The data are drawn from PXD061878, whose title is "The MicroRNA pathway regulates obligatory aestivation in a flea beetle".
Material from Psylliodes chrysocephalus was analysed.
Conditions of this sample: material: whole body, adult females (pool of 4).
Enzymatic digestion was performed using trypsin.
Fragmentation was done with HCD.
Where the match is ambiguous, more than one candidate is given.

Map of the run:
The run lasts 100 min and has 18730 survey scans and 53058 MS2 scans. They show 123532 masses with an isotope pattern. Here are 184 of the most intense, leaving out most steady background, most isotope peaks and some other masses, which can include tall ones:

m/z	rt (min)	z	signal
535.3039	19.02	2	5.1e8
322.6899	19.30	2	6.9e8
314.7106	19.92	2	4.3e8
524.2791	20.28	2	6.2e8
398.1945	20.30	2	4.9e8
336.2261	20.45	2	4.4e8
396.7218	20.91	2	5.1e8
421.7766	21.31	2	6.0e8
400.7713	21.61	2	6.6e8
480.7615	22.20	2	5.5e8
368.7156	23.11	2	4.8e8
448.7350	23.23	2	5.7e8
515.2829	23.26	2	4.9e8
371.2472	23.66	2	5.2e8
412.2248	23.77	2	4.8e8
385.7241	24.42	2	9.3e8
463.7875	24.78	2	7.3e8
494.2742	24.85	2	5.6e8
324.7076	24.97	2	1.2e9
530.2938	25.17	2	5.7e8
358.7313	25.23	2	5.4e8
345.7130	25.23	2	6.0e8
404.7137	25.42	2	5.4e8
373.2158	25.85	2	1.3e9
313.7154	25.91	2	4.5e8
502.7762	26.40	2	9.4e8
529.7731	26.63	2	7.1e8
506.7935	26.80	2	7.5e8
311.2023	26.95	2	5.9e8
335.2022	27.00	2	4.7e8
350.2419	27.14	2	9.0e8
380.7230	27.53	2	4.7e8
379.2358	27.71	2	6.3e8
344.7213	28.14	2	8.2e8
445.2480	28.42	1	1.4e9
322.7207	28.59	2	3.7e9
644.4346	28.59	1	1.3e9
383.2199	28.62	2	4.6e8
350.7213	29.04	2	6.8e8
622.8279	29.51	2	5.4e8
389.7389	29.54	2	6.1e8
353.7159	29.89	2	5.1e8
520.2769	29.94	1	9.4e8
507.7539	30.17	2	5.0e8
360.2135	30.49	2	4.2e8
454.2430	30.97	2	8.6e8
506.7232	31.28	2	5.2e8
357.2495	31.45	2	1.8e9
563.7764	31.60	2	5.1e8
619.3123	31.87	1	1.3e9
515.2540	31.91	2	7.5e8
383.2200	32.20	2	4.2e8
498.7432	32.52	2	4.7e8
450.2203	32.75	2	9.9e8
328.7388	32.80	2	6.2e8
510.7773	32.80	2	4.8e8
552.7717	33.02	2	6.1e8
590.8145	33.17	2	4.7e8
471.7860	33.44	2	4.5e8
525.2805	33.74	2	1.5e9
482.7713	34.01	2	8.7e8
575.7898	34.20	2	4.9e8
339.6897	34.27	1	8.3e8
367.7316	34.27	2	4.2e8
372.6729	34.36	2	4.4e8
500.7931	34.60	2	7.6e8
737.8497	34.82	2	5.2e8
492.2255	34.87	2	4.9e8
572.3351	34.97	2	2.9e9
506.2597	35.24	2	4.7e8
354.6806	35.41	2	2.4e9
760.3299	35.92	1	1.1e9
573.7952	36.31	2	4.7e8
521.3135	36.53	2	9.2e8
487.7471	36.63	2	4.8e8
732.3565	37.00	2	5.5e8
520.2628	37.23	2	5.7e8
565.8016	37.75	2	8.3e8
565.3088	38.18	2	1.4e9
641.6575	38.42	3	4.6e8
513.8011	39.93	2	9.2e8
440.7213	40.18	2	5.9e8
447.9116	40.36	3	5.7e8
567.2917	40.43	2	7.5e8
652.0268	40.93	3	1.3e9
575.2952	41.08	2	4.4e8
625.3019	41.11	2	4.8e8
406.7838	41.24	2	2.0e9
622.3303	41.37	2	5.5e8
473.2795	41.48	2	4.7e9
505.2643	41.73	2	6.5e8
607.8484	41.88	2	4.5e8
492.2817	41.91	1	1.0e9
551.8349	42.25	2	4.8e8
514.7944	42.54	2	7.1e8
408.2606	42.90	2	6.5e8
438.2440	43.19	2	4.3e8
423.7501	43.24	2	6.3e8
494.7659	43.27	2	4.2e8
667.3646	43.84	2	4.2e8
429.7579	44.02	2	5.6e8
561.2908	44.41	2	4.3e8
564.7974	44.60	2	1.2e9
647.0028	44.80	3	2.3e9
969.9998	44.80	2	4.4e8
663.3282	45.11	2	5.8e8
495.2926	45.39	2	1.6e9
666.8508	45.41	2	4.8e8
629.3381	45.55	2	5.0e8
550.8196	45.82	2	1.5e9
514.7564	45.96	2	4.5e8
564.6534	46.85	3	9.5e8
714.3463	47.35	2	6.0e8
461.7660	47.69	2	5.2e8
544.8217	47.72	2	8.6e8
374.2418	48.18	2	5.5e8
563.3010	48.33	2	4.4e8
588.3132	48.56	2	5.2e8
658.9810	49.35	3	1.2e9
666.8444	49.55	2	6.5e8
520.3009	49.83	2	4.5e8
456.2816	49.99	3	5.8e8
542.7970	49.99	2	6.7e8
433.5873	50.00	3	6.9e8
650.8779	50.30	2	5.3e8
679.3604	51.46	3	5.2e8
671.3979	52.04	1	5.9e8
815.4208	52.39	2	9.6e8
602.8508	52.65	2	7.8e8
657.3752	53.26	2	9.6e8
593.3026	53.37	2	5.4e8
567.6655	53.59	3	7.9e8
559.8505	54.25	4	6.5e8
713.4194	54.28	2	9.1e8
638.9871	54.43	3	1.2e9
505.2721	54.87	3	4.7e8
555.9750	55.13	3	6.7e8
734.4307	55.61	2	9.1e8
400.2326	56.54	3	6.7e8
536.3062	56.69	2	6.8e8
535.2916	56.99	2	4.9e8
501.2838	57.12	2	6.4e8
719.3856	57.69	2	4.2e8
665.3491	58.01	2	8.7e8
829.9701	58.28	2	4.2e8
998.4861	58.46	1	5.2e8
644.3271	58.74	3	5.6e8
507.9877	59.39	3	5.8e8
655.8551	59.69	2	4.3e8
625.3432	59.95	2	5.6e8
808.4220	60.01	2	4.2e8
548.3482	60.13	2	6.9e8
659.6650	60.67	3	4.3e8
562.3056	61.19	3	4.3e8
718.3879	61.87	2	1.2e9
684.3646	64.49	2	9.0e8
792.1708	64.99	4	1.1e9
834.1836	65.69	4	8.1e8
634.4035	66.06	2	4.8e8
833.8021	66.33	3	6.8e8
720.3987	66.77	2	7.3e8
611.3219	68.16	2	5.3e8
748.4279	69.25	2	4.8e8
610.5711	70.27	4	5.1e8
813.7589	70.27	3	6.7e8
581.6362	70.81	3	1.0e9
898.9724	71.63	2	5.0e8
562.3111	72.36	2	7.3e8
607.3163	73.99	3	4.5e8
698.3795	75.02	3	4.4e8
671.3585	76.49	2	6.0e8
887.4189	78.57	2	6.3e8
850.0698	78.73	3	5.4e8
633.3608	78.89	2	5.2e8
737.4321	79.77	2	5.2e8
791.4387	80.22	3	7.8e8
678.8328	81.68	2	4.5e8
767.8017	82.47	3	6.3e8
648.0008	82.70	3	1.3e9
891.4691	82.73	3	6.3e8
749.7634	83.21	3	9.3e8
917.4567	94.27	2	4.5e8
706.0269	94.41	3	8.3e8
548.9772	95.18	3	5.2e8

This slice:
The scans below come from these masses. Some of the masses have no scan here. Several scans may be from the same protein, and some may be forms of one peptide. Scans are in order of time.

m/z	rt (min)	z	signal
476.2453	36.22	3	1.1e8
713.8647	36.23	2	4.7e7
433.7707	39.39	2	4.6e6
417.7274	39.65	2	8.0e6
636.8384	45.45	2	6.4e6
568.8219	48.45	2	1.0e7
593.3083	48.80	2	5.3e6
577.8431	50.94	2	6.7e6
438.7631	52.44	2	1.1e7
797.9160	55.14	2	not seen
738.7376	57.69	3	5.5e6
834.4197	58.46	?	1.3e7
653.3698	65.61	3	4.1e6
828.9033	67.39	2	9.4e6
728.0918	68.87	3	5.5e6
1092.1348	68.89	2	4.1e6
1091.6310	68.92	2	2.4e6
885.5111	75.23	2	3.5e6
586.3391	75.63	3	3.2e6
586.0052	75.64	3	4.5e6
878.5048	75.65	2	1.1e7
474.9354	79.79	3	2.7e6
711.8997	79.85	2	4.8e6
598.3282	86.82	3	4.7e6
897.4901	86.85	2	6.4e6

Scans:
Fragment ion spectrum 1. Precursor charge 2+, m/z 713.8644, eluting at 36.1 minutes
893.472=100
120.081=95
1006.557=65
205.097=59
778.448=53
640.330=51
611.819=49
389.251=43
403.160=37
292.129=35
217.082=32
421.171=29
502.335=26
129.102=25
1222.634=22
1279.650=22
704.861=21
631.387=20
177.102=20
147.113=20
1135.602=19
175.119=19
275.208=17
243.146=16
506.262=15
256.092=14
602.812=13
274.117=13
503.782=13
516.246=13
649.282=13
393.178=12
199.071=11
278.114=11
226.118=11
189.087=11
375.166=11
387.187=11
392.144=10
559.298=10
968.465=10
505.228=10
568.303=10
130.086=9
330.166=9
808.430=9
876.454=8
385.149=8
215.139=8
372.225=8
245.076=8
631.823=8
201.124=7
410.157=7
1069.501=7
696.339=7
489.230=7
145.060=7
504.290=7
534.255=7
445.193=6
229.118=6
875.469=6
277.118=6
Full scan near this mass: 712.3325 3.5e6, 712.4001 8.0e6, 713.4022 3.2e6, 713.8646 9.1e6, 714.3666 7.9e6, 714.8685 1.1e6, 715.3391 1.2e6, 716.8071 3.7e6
Ion assignments:
120.08	imm(F)
129.10	y1-H2O
130.09	y1-NH3
145.06	GS internal
147.11	y1
177.10	a2
189.09	SE-CO internal
199.07	SE-H2O internal
201.12	LD-CO internal
205.10	b2
217.08	SE internal
229.12	LD internal
243.15	NK internal
274.12	b3-H2O
275.21	y2
277.12	FE internal
292.13	b3
330.17	SEL internal
372.23	y3-NH3
387.19	GSEL internal
389.25	y3
392.14	DFE internal
393.18	a4
403.16	b4-H2O
421.17	b4
445.19	SELD internal
502.34	y4
503.78	y8(2+)
505.23	ELDF internal
506.26	a5
516.25	b5-H2O
534.26	b5
559.30	y9-H2O(2+)
568.30	y9(2+)
602.81	y10-H2O(2+)
611.82	y10(2+)
640.33	y11(2+)
649.28	b6
704.86	precursor-H2O(2+)
778.45	y6
875.47	y7-H2O
876.45	y7-NH3
893.47	y7
1006.56	y8
1135.60	y9
1222.63	y10
1279.65	y11
Suggested sequence: FGSELDFEINKK [75%]

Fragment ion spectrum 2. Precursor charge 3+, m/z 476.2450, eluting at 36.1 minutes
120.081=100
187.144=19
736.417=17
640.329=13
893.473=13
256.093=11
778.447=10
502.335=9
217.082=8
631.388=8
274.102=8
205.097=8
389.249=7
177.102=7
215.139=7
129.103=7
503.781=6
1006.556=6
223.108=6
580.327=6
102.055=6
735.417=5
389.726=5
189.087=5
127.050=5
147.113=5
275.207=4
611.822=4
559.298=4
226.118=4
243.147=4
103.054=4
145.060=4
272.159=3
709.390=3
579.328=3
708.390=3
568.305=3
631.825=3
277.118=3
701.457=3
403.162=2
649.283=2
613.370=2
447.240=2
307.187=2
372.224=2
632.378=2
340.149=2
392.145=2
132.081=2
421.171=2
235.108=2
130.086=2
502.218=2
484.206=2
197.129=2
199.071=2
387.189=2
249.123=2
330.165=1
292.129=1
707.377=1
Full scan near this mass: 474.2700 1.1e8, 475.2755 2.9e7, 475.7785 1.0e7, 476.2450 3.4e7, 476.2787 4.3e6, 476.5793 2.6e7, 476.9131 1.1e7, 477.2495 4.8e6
Ion assignments:
102.06	imm(E)
120.08	imm(F)
127.05	GS-H2O internal
129.10	y1-H2O
130.09	y1-NH3
145.06	GS internal
147.11	y1
177.10	a2
189.09	SE-CO internal
199.07	SE-H2O internal
205.10	b2
217.08	SE internal
243.15	NK internal
249.12	FE-CO internal
256.09	GSE-H2O internal
274.10	GSE internal
275.21	y2
277.12	FE internal
292.13	b3
307.19	y5-H2O(2+)
330.17	SEL internal
372.22	y3-NH3
387.19	GSEL internal
389.25	y3
389.73	y6(2+)
392.15	DFE internal
403.16	b4-H2O
421.17	b4
447.24	y7(2+)
502.34	y4
503.78	y8(2+)
559.30	y9-H2O(2+)
568.31	y9(2+)
611.82	y10(2+)
613.37	y5-H2O
640.33	y11(2+)
649.28	b6
778.45	y6
893.47	y7
1006.56	y8
Suggested sequence: FGSELDFEINKK [75%]

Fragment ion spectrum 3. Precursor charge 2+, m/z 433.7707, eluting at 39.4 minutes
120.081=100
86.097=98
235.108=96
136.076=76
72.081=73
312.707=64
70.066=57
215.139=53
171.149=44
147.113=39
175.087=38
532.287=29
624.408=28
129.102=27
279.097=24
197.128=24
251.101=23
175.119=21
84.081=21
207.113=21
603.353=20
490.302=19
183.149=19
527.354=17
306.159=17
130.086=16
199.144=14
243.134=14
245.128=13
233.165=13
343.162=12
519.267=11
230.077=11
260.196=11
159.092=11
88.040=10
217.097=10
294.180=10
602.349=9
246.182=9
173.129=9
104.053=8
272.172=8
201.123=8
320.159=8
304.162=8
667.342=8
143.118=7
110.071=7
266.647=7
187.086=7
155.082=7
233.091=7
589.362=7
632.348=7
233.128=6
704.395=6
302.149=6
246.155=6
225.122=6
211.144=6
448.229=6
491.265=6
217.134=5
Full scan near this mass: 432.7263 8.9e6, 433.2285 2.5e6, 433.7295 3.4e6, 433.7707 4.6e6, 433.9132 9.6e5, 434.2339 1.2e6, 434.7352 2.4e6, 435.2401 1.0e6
Ion assignments:
70.07	imm(P)
84.08	imm(K-NH3)
86.10	imm(L/I)
129.10	y1-H2O
130.09	y1-NH3
147.11	y1
215.14	a2
225.12	b2-H2O
243.13	b2
260.20	y2
312.71	y6(2+)
527.35	y5
624.41	y6
Suggested sequence: ELPPLGLK [60%]

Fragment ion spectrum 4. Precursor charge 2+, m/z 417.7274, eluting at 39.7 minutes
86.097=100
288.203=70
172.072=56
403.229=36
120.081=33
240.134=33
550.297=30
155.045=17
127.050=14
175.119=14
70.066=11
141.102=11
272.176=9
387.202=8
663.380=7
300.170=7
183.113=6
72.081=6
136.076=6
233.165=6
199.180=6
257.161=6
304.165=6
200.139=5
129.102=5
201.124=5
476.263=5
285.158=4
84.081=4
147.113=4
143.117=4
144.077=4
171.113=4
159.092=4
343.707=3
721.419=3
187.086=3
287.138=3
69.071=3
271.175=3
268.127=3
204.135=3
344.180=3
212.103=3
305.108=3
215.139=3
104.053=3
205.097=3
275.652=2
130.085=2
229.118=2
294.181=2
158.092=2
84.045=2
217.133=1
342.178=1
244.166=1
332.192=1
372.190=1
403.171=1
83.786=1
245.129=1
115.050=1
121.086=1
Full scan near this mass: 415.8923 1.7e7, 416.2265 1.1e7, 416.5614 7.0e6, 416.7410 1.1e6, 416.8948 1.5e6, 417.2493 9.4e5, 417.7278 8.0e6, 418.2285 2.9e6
Ion assignments:
86.10	imm(L/I)
120.08	imm(F)
121.09	imm(F) iso1
144.08	a2
155.05	b2-NH3
158.09	y1-NH3
172.07	b2
175.12	y1
201.12	DL-CO internal
229.12	DL internal
257.16	a3
268.13	b3-NH3
271.18	y2-NH3
275.65	y4(2+)
285.16	b3
288.20	y2
332.19	y5(2+)
403.23	y3
550.30	y4
663.38	y5
Suggested sequence: GNIFDLR [98%]

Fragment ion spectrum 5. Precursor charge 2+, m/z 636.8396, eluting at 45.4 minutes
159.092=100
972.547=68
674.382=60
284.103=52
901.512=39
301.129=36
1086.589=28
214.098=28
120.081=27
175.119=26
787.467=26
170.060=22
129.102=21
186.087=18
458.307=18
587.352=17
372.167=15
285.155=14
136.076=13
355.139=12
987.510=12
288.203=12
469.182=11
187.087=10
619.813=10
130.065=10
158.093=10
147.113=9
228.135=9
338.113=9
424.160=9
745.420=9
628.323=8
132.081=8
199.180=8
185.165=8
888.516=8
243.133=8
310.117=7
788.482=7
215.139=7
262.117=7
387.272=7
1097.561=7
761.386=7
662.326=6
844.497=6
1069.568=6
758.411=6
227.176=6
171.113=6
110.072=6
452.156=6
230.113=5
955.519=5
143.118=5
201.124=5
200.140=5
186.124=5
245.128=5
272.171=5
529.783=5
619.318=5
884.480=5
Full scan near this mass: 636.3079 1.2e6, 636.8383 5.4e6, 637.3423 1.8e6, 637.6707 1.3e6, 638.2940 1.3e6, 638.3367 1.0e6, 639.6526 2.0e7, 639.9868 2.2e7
Ion assignments:
143.12	AV-CO internal
158.09	y1-NH3
159.09	imm(W)
171.11	AV internal
175.12	y1
186.09	NA internal
200.14	NL-CO internal
201.12	LS internal
228.14	NL internal
284.10	b2-NH3
288.20	y2
301.13	b2
355.14	b3-NH3
372.17	b3
387.27	y3
458.31	y4
469.18	b4-NH3
587.35	y5
628.32	precursor-NH3(2+)
674.38	y6
787.47	y7
884.48	y8-NH3
901.51	y8
955.52	y9-NH3
972.55	y9
1069.57	y10-NH3
1086.59	y10
Suggested sequence: WNANLSEAVLR [99%]

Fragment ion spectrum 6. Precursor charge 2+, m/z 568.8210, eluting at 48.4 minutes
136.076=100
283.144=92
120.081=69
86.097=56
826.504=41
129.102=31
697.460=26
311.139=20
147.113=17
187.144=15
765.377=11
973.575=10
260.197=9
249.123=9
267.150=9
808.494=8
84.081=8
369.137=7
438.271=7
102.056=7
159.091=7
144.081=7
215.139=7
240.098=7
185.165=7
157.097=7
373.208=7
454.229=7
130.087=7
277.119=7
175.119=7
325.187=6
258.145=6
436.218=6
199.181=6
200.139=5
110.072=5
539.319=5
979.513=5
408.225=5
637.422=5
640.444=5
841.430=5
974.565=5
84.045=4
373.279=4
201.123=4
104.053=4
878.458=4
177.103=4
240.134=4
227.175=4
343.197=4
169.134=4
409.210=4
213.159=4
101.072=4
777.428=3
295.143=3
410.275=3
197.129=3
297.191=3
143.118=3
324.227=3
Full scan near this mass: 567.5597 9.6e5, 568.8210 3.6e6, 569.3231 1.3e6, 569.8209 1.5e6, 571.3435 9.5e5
Ion assignments:
84.05	imm(E-H2O)
84.08	imm(K-NH3)
86.10	imm(L/I)
102.06	imm(E)
120.08	imm(F)
129.10	y1-H2O
130.09	y1-NH3
136.08	imm(Y)
147.11	y1
199.18	LI-CO internal
227.18	LI internal
249.12	FE-CO internal
260.20	y2
277.12	FE internal
283.14	a2
311.14	b2
324.23	PLI internal
325.19	GGPL internal
373.28	y3
640.44	y6
697.46	y7
808.49	y8-H2O
826.50	y8
973.58	y9
Suggested sequence: YFEGGPLIIK [99%]
Probably co-isolated: GVTIDLQFDK [z=2] - b2 157.10, b3 258.15, y3 409.21, y6 765.38, y7 878.46, y8 979.51

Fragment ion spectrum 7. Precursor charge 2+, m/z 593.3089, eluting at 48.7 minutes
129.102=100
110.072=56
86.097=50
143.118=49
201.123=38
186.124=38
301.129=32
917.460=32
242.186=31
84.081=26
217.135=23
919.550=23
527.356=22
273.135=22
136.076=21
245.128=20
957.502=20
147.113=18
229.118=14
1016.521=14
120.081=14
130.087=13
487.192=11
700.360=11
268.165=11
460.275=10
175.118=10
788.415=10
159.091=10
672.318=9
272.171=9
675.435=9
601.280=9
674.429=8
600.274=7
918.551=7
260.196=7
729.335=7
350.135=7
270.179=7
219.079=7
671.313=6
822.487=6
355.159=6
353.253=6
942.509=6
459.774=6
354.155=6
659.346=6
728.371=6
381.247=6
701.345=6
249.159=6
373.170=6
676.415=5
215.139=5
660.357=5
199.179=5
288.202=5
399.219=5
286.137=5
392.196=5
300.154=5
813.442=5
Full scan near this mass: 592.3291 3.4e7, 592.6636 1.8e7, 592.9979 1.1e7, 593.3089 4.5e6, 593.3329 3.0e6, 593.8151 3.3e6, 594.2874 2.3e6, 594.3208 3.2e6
Ion assignments:
86.10	imm(L/I)
175.12	y1
201.12	a2
229.12	b2
272.17	y2
286.14	b3
355.16	b4-H2O
373.17	b4
601.28	b6
700.36	y6
813.44	y7
957.50	y9
Suggested sequence: DIGSIDEAIPR [99%]

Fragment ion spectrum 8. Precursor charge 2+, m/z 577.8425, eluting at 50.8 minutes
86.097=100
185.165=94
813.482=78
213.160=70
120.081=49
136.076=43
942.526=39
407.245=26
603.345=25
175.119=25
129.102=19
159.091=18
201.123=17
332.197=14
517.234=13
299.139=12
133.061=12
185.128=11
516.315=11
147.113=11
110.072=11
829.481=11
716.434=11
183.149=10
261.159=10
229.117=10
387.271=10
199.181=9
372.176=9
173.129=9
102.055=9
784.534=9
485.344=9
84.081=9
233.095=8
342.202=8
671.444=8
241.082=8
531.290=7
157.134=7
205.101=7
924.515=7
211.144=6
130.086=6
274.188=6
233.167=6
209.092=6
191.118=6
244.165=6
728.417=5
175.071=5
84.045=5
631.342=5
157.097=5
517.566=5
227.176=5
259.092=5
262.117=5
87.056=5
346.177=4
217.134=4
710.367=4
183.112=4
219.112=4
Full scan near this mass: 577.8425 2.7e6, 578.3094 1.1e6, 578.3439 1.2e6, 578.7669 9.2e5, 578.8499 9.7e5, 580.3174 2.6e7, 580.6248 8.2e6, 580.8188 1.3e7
Ion assignments:
84.05	imm(E-H2O)
86.10	imm(L/I)
102.06	imm(E)
173.13	LS-CO internal
175.12	y1
183.11	LS-H2O internal
183.15	PL-CO internal
185.17	a2
201.12	LS internal
211.14	PL internal
213.16	b2
229.12	VE internal
274.19	y2
342.20	b3
387.27	y3
407.25	y7(2+)
516.32	y4
603.35	y5
716.43	y6
813.48	y7
924.52	y8-H2O
942.53	y8
Suggested sequence: LVEPLSEIVR [99%]

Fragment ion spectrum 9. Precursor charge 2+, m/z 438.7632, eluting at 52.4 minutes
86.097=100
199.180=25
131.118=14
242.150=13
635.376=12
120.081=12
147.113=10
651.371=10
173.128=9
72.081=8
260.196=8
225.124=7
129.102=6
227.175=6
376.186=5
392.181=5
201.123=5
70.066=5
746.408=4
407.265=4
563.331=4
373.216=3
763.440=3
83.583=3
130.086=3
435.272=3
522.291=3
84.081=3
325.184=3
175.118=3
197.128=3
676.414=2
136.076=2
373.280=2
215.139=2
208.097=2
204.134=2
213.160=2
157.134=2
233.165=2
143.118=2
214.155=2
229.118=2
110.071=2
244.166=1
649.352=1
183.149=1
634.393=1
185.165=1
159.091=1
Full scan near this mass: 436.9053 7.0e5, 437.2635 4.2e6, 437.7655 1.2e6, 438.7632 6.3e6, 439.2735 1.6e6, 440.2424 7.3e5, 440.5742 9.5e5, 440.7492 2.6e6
Ion assignments:
84.08	imm(K-NH3)
86.10	imm(L/I)
120.08	imm(F)
129.10	y1-H2O
130.09	y1-NH3
147.11	y1
199.18	LI-CO internal
214.16	a2
225.12	b2-NH3
227.18	LI internal
242.15	b2
260.20	y2
373.22	y6-H2O(2+)
373.28	y3
376.19	DFL internal
635.38	y5
746.41	y6-NH3
763.44	y6
Suggested sequence: LQDFLIK [98%]

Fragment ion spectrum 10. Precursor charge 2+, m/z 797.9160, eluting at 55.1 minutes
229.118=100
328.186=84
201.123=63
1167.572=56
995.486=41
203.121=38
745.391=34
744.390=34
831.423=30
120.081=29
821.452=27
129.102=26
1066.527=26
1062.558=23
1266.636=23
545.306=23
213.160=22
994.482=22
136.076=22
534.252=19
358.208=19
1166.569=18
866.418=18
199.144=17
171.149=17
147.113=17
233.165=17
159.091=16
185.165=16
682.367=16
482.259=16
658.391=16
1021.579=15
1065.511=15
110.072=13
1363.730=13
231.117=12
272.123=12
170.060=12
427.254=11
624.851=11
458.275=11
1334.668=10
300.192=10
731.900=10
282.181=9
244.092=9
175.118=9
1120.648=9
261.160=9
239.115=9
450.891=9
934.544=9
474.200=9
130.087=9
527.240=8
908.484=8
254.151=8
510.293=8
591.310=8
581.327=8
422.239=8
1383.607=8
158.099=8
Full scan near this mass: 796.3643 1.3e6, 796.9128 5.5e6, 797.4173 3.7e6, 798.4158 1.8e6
Ion assignments:
120.08	imm(F)
136.08	imm(Y)
175.12	y1
233.17	a2
261.16	b2
458.28	y4
545.31	y5
658.39	y6
821.45	y7
934.54	y8
1334.67	y12
Suggested sequence: IFDNGNLYISPVSR [90%]

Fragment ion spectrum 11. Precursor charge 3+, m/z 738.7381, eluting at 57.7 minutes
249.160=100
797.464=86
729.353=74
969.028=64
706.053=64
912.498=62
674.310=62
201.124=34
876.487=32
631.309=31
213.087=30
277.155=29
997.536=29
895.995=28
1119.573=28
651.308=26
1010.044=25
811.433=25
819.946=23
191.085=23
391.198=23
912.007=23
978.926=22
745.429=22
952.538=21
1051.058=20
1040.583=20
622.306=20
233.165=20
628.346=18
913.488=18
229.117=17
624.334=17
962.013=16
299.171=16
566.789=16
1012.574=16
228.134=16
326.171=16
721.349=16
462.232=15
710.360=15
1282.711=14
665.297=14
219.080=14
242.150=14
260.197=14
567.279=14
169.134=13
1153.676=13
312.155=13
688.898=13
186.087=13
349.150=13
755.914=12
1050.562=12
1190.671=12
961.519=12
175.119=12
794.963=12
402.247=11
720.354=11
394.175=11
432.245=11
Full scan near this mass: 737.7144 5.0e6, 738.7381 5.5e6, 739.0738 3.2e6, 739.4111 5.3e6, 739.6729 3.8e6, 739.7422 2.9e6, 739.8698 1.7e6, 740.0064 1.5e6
Ion assignments:
175.12	y1
249.16	a2
277.16	b2
299.17	NAL internal
349.15	YNA internal
391.20	b3
402.25	y3
462.23	b4
755.91	y13(2+)
797.46	y7
811.43	y14-NH3(2+)
819.95	y14(2+)
876.49	y15(2+)
912.01	y16(2+)
912.50	y8
969.03	y17(2+)
1040.58	y9
1050.56	y18(2+)
1051.06	y18(2+) iso1
1153.68	y10
1282.71	y11
Suggested sequence: LYNALQEVELKDPANIINR selected as M+1 [99%]

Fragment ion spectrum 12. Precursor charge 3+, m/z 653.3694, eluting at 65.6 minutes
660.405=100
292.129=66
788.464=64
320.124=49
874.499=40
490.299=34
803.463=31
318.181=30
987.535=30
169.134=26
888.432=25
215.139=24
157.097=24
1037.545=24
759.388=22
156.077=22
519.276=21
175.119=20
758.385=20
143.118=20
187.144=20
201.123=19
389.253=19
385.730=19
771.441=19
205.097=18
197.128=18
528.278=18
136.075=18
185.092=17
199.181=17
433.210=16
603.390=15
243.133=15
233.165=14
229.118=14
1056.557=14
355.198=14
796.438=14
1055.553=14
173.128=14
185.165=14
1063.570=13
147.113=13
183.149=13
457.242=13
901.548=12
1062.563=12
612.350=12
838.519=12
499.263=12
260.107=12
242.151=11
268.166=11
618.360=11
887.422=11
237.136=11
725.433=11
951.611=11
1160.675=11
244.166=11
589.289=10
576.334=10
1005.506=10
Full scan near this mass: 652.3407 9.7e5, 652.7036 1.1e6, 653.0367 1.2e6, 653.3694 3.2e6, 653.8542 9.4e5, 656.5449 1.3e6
Ion assignments:
157.10	a2
175.12	y1
185.09	b2
385.73	y7-H2O(2+)
389.25	y3
490.30	y4
519.28	b10-H2O(2+)
528.28	b10(2+)
660.41	y6
771.44	y7-NH3
788.46	y7
796.44	b7
901.55	y8
1037.55	b10-H2O
1055.55	b10
1056.56	b10 iso1
1160.68	y11
Suggested sequence: SPIFTHLSATLQGLTTIR selected as M+2 [98%]

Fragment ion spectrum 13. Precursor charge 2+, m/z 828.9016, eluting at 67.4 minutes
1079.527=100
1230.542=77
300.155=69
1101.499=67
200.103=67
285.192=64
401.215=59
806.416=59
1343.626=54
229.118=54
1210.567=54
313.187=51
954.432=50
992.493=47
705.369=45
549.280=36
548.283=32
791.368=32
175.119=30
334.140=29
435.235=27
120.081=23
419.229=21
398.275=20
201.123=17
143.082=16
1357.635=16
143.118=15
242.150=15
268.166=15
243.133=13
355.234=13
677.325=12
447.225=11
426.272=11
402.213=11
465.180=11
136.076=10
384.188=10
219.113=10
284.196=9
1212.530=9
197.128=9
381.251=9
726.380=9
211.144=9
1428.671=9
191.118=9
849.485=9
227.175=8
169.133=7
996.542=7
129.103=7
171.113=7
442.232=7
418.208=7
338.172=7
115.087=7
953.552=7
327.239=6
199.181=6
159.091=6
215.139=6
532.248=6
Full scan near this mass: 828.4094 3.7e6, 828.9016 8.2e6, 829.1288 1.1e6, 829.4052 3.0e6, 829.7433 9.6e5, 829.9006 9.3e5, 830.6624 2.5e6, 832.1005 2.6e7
Ion assignments:
120.08	imm(F)
136.08	imm(Y)
159.09	imm(W)
175.12	y1
191.12	AF-CO internal
201.12	a2
219.11	AF internal
229.12	b2
300.16	b3
334.14	DAF internal
418.21	y3-NH3
419.23	a4
435.24	y3
447.23	b4
465.18	DAFM internal
532.25	y4-NH3
549.28	y4
705.37	y6
806.42	y7
992.49	y8
1079.53	y9
1210.57	y10
1357.64	y11
1428.67	y12
Suggested sequence: IDAFMSWTGVNPYR [90%]

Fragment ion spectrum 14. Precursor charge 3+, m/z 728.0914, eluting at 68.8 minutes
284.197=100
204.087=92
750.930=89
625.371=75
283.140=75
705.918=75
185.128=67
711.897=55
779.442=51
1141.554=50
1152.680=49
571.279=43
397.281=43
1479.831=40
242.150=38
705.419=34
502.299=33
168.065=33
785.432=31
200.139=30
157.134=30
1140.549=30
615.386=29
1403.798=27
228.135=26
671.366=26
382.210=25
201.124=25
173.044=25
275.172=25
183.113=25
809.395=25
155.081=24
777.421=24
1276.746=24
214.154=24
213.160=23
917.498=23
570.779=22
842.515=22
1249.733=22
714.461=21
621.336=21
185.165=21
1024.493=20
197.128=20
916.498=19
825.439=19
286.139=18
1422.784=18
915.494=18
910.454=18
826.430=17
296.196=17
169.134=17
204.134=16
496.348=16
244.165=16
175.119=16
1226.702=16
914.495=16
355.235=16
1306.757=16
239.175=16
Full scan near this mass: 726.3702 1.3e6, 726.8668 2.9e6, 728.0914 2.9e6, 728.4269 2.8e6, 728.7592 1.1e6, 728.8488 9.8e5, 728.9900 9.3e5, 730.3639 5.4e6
Ion assignments:
157.13	a2
185.13	b2
275.17	y2
284.20	b3
286.14	VEG internal
397.28	b4
496.35	b5
502.30	y4
615.39	y5
625.37	y12(2+)
714.46	y6
750.93	y15(2+)
779.44	y16(2+)
842.52	y7
1152.68	y11
1249.73	y12
1306.76	y13
1403.80	y14
Suggested sequence: ALVIVEGPPGPPGGVQVLNIQK [99%]

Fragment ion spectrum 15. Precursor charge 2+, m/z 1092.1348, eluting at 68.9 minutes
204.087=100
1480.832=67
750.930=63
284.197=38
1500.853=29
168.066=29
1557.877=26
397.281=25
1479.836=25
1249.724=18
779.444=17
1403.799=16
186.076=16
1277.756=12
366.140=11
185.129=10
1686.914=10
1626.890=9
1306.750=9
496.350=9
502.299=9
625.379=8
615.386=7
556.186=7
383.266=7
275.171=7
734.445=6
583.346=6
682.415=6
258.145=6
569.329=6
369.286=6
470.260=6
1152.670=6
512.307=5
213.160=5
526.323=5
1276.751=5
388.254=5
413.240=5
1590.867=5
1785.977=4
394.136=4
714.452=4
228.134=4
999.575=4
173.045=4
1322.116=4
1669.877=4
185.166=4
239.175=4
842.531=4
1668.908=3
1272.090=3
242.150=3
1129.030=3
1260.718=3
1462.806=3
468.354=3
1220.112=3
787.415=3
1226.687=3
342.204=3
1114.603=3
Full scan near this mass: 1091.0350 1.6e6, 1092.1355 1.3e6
Ion assignments:
185.13	b2
185.17	LV-CO internal
213.16	LV internal
228.13	VQ internal
242.15	IQ internal
258.15	y2-NH3
275.17	y2
284.20	b3
342.20	IVE internal
369.29	a4
388.25	y3
397.28	b4
468.35	a5
496.35	b5
502.30	y4
615.39	y5
682.42	b7
714.45	y6
750.93	y15(2+)
779.44	y16(2+)
999.58	y20(2+)
1152.67	y11
1249.72	y12
1306.75	y13
1403.80	y14
1500.85	y15
1557.88	y16
1668.91	y17-H2O
1669.88	y17-NH3
1686.91	y17
1785.98	y18
Suggested sequence: ALVIVEGPPGPPGGVQVLNIQK selected as M+1 [99%]

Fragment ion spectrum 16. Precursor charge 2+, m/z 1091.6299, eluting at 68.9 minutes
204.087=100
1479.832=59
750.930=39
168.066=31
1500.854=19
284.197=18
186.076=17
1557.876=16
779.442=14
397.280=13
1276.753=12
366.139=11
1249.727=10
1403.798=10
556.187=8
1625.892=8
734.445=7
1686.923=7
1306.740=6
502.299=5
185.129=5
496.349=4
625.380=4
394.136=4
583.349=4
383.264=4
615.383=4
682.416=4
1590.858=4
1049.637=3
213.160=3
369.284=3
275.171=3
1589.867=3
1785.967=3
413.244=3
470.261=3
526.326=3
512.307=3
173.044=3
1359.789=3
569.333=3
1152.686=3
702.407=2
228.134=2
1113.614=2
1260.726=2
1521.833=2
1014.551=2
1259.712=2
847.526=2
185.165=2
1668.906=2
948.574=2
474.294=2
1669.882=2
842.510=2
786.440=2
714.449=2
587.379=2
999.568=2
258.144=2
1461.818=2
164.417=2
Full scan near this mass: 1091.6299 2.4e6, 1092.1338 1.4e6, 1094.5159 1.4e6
Same neutral mass as scan 14, at another charge and at about the same time. The peaks in common include scan 14's y6, y7, y11, y12, y13, y14, y15(2+) and y16(2+).
Ion assignments:
185.13	b2
258.14	y2-NH3
275.17	y2
284.20	b3
369.28	a4
397.28	b4
496.35	b5
502.30	y4
615.38	y5
682.42	b7
702.41	y14(2+)
714.45	y6
750.93	y15(2+)
779.44	y16(2+)
842.51	y7
999.57	y20(2+)
1152.69	y11
1249.73	y12
1306.74	y13
1403.80	y14
1500.85	y15
1557.88	y16
1668.91	y17-H2O
1669.88	y17-NH3
1686.92	y17
1785.97	y18
Suggested sequence: ALVIVEGPPGPPGGVQVLNIQK [99%]

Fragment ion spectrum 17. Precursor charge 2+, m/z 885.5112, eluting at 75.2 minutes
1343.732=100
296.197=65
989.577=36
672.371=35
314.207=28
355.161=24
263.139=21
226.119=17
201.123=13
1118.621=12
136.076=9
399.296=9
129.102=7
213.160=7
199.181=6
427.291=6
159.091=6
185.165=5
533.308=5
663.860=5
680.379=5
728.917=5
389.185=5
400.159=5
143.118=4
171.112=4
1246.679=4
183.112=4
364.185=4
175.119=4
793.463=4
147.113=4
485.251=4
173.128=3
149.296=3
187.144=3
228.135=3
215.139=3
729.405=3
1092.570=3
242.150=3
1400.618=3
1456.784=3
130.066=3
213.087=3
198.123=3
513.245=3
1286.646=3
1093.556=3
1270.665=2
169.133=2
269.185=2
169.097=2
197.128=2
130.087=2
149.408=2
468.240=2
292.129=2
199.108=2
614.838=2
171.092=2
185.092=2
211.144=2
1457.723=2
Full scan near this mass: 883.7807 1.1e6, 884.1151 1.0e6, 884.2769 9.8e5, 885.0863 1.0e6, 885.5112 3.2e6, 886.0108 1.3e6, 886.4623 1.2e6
Ion assignments: none made
Suggested sequence: no peptide assigned

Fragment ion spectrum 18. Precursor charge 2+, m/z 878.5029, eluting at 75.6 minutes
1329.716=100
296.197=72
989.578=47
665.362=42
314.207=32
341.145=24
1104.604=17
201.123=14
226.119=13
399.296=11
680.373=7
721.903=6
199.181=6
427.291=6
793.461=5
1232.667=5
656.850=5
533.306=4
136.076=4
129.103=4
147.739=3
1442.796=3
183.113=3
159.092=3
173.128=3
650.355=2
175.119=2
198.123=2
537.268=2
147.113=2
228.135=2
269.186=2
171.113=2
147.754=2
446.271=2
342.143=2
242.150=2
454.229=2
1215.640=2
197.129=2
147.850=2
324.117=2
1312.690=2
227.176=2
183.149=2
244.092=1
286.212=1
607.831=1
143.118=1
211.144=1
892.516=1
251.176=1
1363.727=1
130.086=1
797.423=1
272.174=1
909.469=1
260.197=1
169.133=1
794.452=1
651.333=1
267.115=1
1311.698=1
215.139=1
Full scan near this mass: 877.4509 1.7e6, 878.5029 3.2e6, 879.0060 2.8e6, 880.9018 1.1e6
Ion assignments:
169.13	PV-CO internal
173.13	a2
175.12	y1
183.11	b2-H2O
183.15	IP-CO internal
197.13	PV internal
198.12	PQ-CO internal
199.18	II-CO internal
201.12	b2
211.14	IP internal
215.14	TL internal
226.12	PQ internal
227.18	II internal
244.09	QD internal
286.21	a3
296.20	b3-H2O
314.21	b3
341.15	PQD internal
399.30	a4
427.29	b4
446.27	y4
454.23	IPQD internal
533.31	y5
537.27	PQDPV internal
607.83	y11-H2O(2+)
650.36	PQDPVL internal
656.85	y12-NH3(2+)
665.36	y12(2+)
680.37	y6
721.90	y13(2+)
793.46	y7
989.58	y9
1104.60	y10
1215.64	y11-NH3
1232.67	y11
1311.70	y12-H2O
1312.69	y12-NH3
1329.72	y12
1442.80	y13
Suggested sequence: ISIIPQDPVLFSGTLR [99%]

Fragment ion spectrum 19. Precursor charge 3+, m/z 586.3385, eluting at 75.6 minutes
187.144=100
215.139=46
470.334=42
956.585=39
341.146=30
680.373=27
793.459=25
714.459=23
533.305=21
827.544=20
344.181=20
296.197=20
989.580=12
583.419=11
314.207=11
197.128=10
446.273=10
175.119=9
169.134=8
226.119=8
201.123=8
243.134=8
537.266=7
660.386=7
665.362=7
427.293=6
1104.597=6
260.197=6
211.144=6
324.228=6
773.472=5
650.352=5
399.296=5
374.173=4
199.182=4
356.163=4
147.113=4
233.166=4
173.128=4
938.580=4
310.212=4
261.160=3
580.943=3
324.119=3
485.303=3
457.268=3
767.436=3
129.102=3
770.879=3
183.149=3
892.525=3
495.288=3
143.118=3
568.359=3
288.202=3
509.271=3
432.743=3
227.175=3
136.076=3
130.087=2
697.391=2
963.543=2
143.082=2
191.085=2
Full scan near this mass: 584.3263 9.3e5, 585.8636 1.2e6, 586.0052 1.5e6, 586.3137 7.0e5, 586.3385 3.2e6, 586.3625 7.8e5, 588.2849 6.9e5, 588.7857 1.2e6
Ion assignments:
173.13	a2
175.12	y1
201.12	b2
288.20	y2
296.20	b3-H2O
310.21	PVL internal
314.21	b3
324.23	IIP internal
341.15	PQD internal
399.30	a4
427.29	b4
446.27	y4
495.29	y9(2+)
533.31	y5
537.27	PQDPV internal
650.35	PQDPVL internal
665.36	y12(2+)
680.37	y6
767.44	b7
793.46	y7
892.53	y8
963.54	b9
989.58	y9
1104.60	y10
Suggested sequence: ISIIPQDPVLFSGTLR selected as M+1 [99%]

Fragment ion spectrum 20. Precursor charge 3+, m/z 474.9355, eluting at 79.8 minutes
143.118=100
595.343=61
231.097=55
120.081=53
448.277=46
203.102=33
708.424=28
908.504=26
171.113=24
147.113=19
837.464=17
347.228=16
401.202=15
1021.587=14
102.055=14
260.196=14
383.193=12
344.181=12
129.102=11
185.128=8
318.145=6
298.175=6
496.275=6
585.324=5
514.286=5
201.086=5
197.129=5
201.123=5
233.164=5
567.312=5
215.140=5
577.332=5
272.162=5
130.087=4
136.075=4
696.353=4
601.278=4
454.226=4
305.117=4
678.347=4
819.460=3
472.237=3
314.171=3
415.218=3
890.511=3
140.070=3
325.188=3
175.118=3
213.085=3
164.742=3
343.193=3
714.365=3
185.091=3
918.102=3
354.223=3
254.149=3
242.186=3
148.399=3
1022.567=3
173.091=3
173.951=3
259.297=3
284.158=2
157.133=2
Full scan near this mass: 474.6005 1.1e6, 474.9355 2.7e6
Ion assignments:
102.06	imm(E)
120.08	imm(F)
129.10	y1-H2O
130.09	y1-NH3
143.12	a2
147.11	y1
157.13	IA-CO internal
171.11	b2
173.09	AE-CO internal
185.13	IA internal
197.13	IT-H2O internal
201.09	AE internal
201.12	SI internal
203.10	TE-CO internal
213.09	TE-H2O internal
215.14	IT internal
231.10	TE internal
242.19	y2-H2O
254.15	b3-H2O
260.20	y2
272.16	b3
298.18	y5(2+)
314.17	EIA internal
344.18	ITE internal
347.23	y3
383.19	b4-H2O
401.20	b4
415.22	TEIA internal
448.28	y4
496.28	b5-H2O
514.29	b5
567.31	b6-H2O
577.33	y5-H2O
585.32	b6
595.34	y5
696.35	b7-H2O
708.42	y6
714.37	b7
819.46	y7-H2O
837.46	y7
908.50	y8
1021.59	y9
Suggested sequence: GITEIAELFTSIK selected as M+1 [99%]

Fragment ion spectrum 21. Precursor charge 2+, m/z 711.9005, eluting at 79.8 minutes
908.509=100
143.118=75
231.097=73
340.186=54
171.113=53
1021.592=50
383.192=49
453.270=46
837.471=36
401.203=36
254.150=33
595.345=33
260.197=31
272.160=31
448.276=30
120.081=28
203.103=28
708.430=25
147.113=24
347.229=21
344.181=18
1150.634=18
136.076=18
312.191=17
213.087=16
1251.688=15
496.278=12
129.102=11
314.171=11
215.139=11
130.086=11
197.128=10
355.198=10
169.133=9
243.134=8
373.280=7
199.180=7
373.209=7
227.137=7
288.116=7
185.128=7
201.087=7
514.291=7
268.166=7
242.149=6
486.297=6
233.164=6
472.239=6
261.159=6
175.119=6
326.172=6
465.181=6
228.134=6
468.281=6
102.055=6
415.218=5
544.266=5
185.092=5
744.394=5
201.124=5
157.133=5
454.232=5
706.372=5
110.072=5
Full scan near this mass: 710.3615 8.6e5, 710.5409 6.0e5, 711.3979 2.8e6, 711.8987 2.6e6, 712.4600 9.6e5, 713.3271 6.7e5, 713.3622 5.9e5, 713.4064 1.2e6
Ion assignments:
102.06	imm(E)
120.08	imm(F)
129.10	y1-H2O
130.09	y1-NH3
143.12	a2
147.11	y1
157.13	IA-CO internal
171.11	b2
185.13	IA internal
197.13	IT-H2O internal
201.09	AE internal
201.12	SI internal
203.10	TE-CO internal
213.09	TE-H2O internal
215.14	IT internal
231.10	TE internal
233.16	LF-CO internal
243.13	EI internal
254.15	b3-H2O
260.20	y2
261.16	LF internal
272.16	b3
314.17	EIA internal
326.17	ITE-H2O internal
344.18	ITE internal
347.23	y3
373.21	a4
383.19	b4-H2O
401.20	b4
415.22	TEIA internal
448.28	y4
496.28	b5-H2O
514.29	b5
595.35	y5
708.43	y6
837.47	y7
908.51	y8
1021.59	y9
1150.63	y10
1251.69	y11
Suggested sequence: GITEIAELFTSIK selected as M+1 [99%]

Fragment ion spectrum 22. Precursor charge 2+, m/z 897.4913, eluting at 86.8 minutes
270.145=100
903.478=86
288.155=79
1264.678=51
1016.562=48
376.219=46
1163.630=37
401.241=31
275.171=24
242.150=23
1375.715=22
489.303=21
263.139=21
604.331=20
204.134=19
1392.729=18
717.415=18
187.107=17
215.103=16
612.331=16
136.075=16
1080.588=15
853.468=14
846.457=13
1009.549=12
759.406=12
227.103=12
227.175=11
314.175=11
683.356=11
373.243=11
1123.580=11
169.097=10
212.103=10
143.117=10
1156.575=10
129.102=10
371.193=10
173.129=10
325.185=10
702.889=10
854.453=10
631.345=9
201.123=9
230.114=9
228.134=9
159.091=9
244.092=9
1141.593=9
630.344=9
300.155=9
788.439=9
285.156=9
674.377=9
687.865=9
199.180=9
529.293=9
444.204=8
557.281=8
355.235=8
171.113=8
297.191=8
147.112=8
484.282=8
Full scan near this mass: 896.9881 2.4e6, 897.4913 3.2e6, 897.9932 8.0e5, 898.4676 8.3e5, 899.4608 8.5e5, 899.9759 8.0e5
Ion assignments:
129.10	y1-H2O
143.12	LG-CO internal
147.11	y1
171.11	LG internal
173.13	SL-CO internal
187.11	y2-NH3
199.18	LL-CO internal
201.12	SL internal
204.13	y2
212.10	QT-H2O internal
227.18	LL internal
230.11	QT internal
242.15	LQ internal
270.15	b3-H2O
275.17	y3
288.16	b3
300.16	LGE internal
355.24	LLQ internal
373.24	a4
376.22	y4
401.24	b4
489.30	y5
529.29	b5
604.33	y6
612.33	b6-H2O
630.34	b6
631.35	b6 iso1
687.87	y13-H2O(2+)
717.42	y7
759.41	b7-H2O
846.46	y8
853.47	y16(2+)
903.48	y9
1016.56	y10
1163.63	y11
1264.68	y12
1375.72	y13-NH3
1392.73	y13
Suggested sequence: SSLLQTFLGELDITAGK selected as M+1 [99%]

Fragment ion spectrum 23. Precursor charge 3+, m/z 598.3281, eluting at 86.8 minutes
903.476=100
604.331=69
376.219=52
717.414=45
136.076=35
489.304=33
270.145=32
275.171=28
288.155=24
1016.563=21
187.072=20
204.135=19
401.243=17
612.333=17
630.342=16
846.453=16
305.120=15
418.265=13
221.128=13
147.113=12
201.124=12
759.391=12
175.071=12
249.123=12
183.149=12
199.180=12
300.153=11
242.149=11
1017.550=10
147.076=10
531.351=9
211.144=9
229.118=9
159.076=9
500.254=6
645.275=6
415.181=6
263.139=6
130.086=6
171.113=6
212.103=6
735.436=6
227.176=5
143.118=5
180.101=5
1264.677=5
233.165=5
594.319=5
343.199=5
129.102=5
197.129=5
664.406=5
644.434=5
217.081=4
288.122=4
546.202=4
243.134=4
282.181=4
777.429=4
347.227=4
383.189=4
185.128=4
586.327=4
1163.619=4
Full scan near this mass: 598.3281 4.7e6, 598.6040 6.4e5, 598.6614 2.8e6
Ion assignments:
129.10	y1-H2O
130.09	y1-NH3
143.12	LG-CO internal
147.08	a2
147.11	y1
159.08	GE-CO internal
171.11	LG internal
175.07	b2
180.10	y4-NH3(2+)
187.07	GE internal
199.18	LL-CO internal
201.12	SL internal
204.14	y2
221.13	TF-CO internal
227.18	LL internal
229.12	LD internal
242.15	LQ internal
243.13	EL internal
249.12	TF internal
270.15	b3-H2O
275.17	y3
288.16	b3
300.15	LGE internal
343.20	LQT internal
376.22	y4
401.24	b4
415.18	GELD internal
489.30	y5
604.33	y6
612.33	b6-H2O
630.34	b6
717.41	y7
846.45	y8
903.48	y9
1016.56	y10
1163.62	y11
1264.68	y12
Suggested sequence: SSLLQTFLGELDITAGK [99%]

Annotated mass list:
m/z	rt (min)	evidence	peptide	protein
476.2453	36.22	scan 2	FGSELDFEINKK (uncertain)	-
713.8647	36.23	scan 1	FGSELDFEINKK (uncertain)	-
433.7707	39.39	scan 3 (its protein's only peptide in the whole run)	ELPPLGLK (uncertain)	Alpha-mannosidase (A0A9P0CDF2), if the peptide is right (rests on one peptide)
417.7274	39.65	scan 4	GNIFDLR	Ferric-chelate reductase 1 homolog (A0A9P0CKF4)
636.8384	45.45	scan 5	WNANLSEAVLR	Uncharacterized protein (A0A9P0G9H9)
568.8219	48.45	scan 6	YFEGGPLIIK	Uncharacterized protein (A0A9P0G9H9)
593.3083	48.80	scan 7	DIGSIDEAIPR	Uncharacterized protein (A0A9P0G9H9)
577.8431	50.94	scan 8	LVEPLSEIVR	Contactin (A0A9P0CJN8)
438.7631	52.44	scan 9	LQDFLIK	a variant or close relative of Uncharacterized protein (A0A9P0G9H9)
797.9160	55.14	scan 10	IFDNGNLYISPVSR	Contactin (A0A9P0CJN8)
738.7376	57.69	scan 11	LYNALQEVELKDPANIINR selected as M+1	Uncharacterized protein (A0A9P0G9H9)
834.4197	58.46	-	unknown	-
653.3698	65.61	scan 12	SPIFTHLSATLQGLTTIR selected as M+2	Uncharacterized protein (A0A9P0G9H9)
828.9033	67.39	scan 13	IDAFMSWTGVNPYR	Ferric-chelate reductase 1 homolog (A0A9P0CKF4)
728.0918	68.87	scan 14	ALVIVEGPPGPPGGVQVLNIQK	Contactin (A0A9P0CJN8)
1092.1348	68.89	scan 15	ALVIVEGPPGPPGGVQVLNIQK selected as M+1	Contactin (A0A9P0CJN8)
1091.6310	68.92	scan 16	ALVIVEGPPGPPGGVQVLNIQK	Contactin (A0A9P0CJN8)
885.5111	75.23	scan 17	unknown	-
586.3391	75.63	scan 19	ISIIPQDPVLFSGTLR selected as M+1	Uncharacterized protein (A0A9P0G9H9)
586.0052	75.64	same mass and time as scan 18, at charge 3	ISIIPQDPVLFSGTLR	Uncharacterized protein (A0A9P0G9H9)
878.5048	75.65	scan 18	ISIIPQDPVLFSGTLR	Uncharacterized protein (A0A9P0G9H9)
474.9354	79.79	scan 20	GITEIAELFTSIK selected as M+1	Uncharacterized protein (A0A9P0G9H9)
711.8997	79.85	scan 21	GITEIAELFTSIK selected as M+1	Uncharacterized protein (A0A9P0G9H9)
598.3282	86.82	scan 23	SSLLQTFLGELDITAGK	Uncharacterized protein (A0A9P0G9H9)
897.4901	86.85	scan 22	SSLLQTFLGELDITAGK selected as M+1	Uncharacterized protein (A0A9P0G9H9)

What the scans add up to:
- Scans 4 and 13: 2 peptides of Ferric-chelate reductase 1 homolog (PSYICH_LOCUS2661, A0A9P0CKF4). These scans cover residues 240-253 and 290-296 of its 792 residues.
- Scans 5, 6, 7, 9, 11, 12, 18, 19, 20, 21, 22 and 23: 9 peptides of Uncharacterized protein (PSYICH_LOCUS2367, A0A9P0G9H9) or of its close relatives.
- Scans 8, 10, 14, 15 and 16: 3 peptides of Contactin (PSYICH_LOCUS4697, A0A9P0CJN8). These scans cover residues 733-746, 777-786 and 865-886 of its 1320 residues.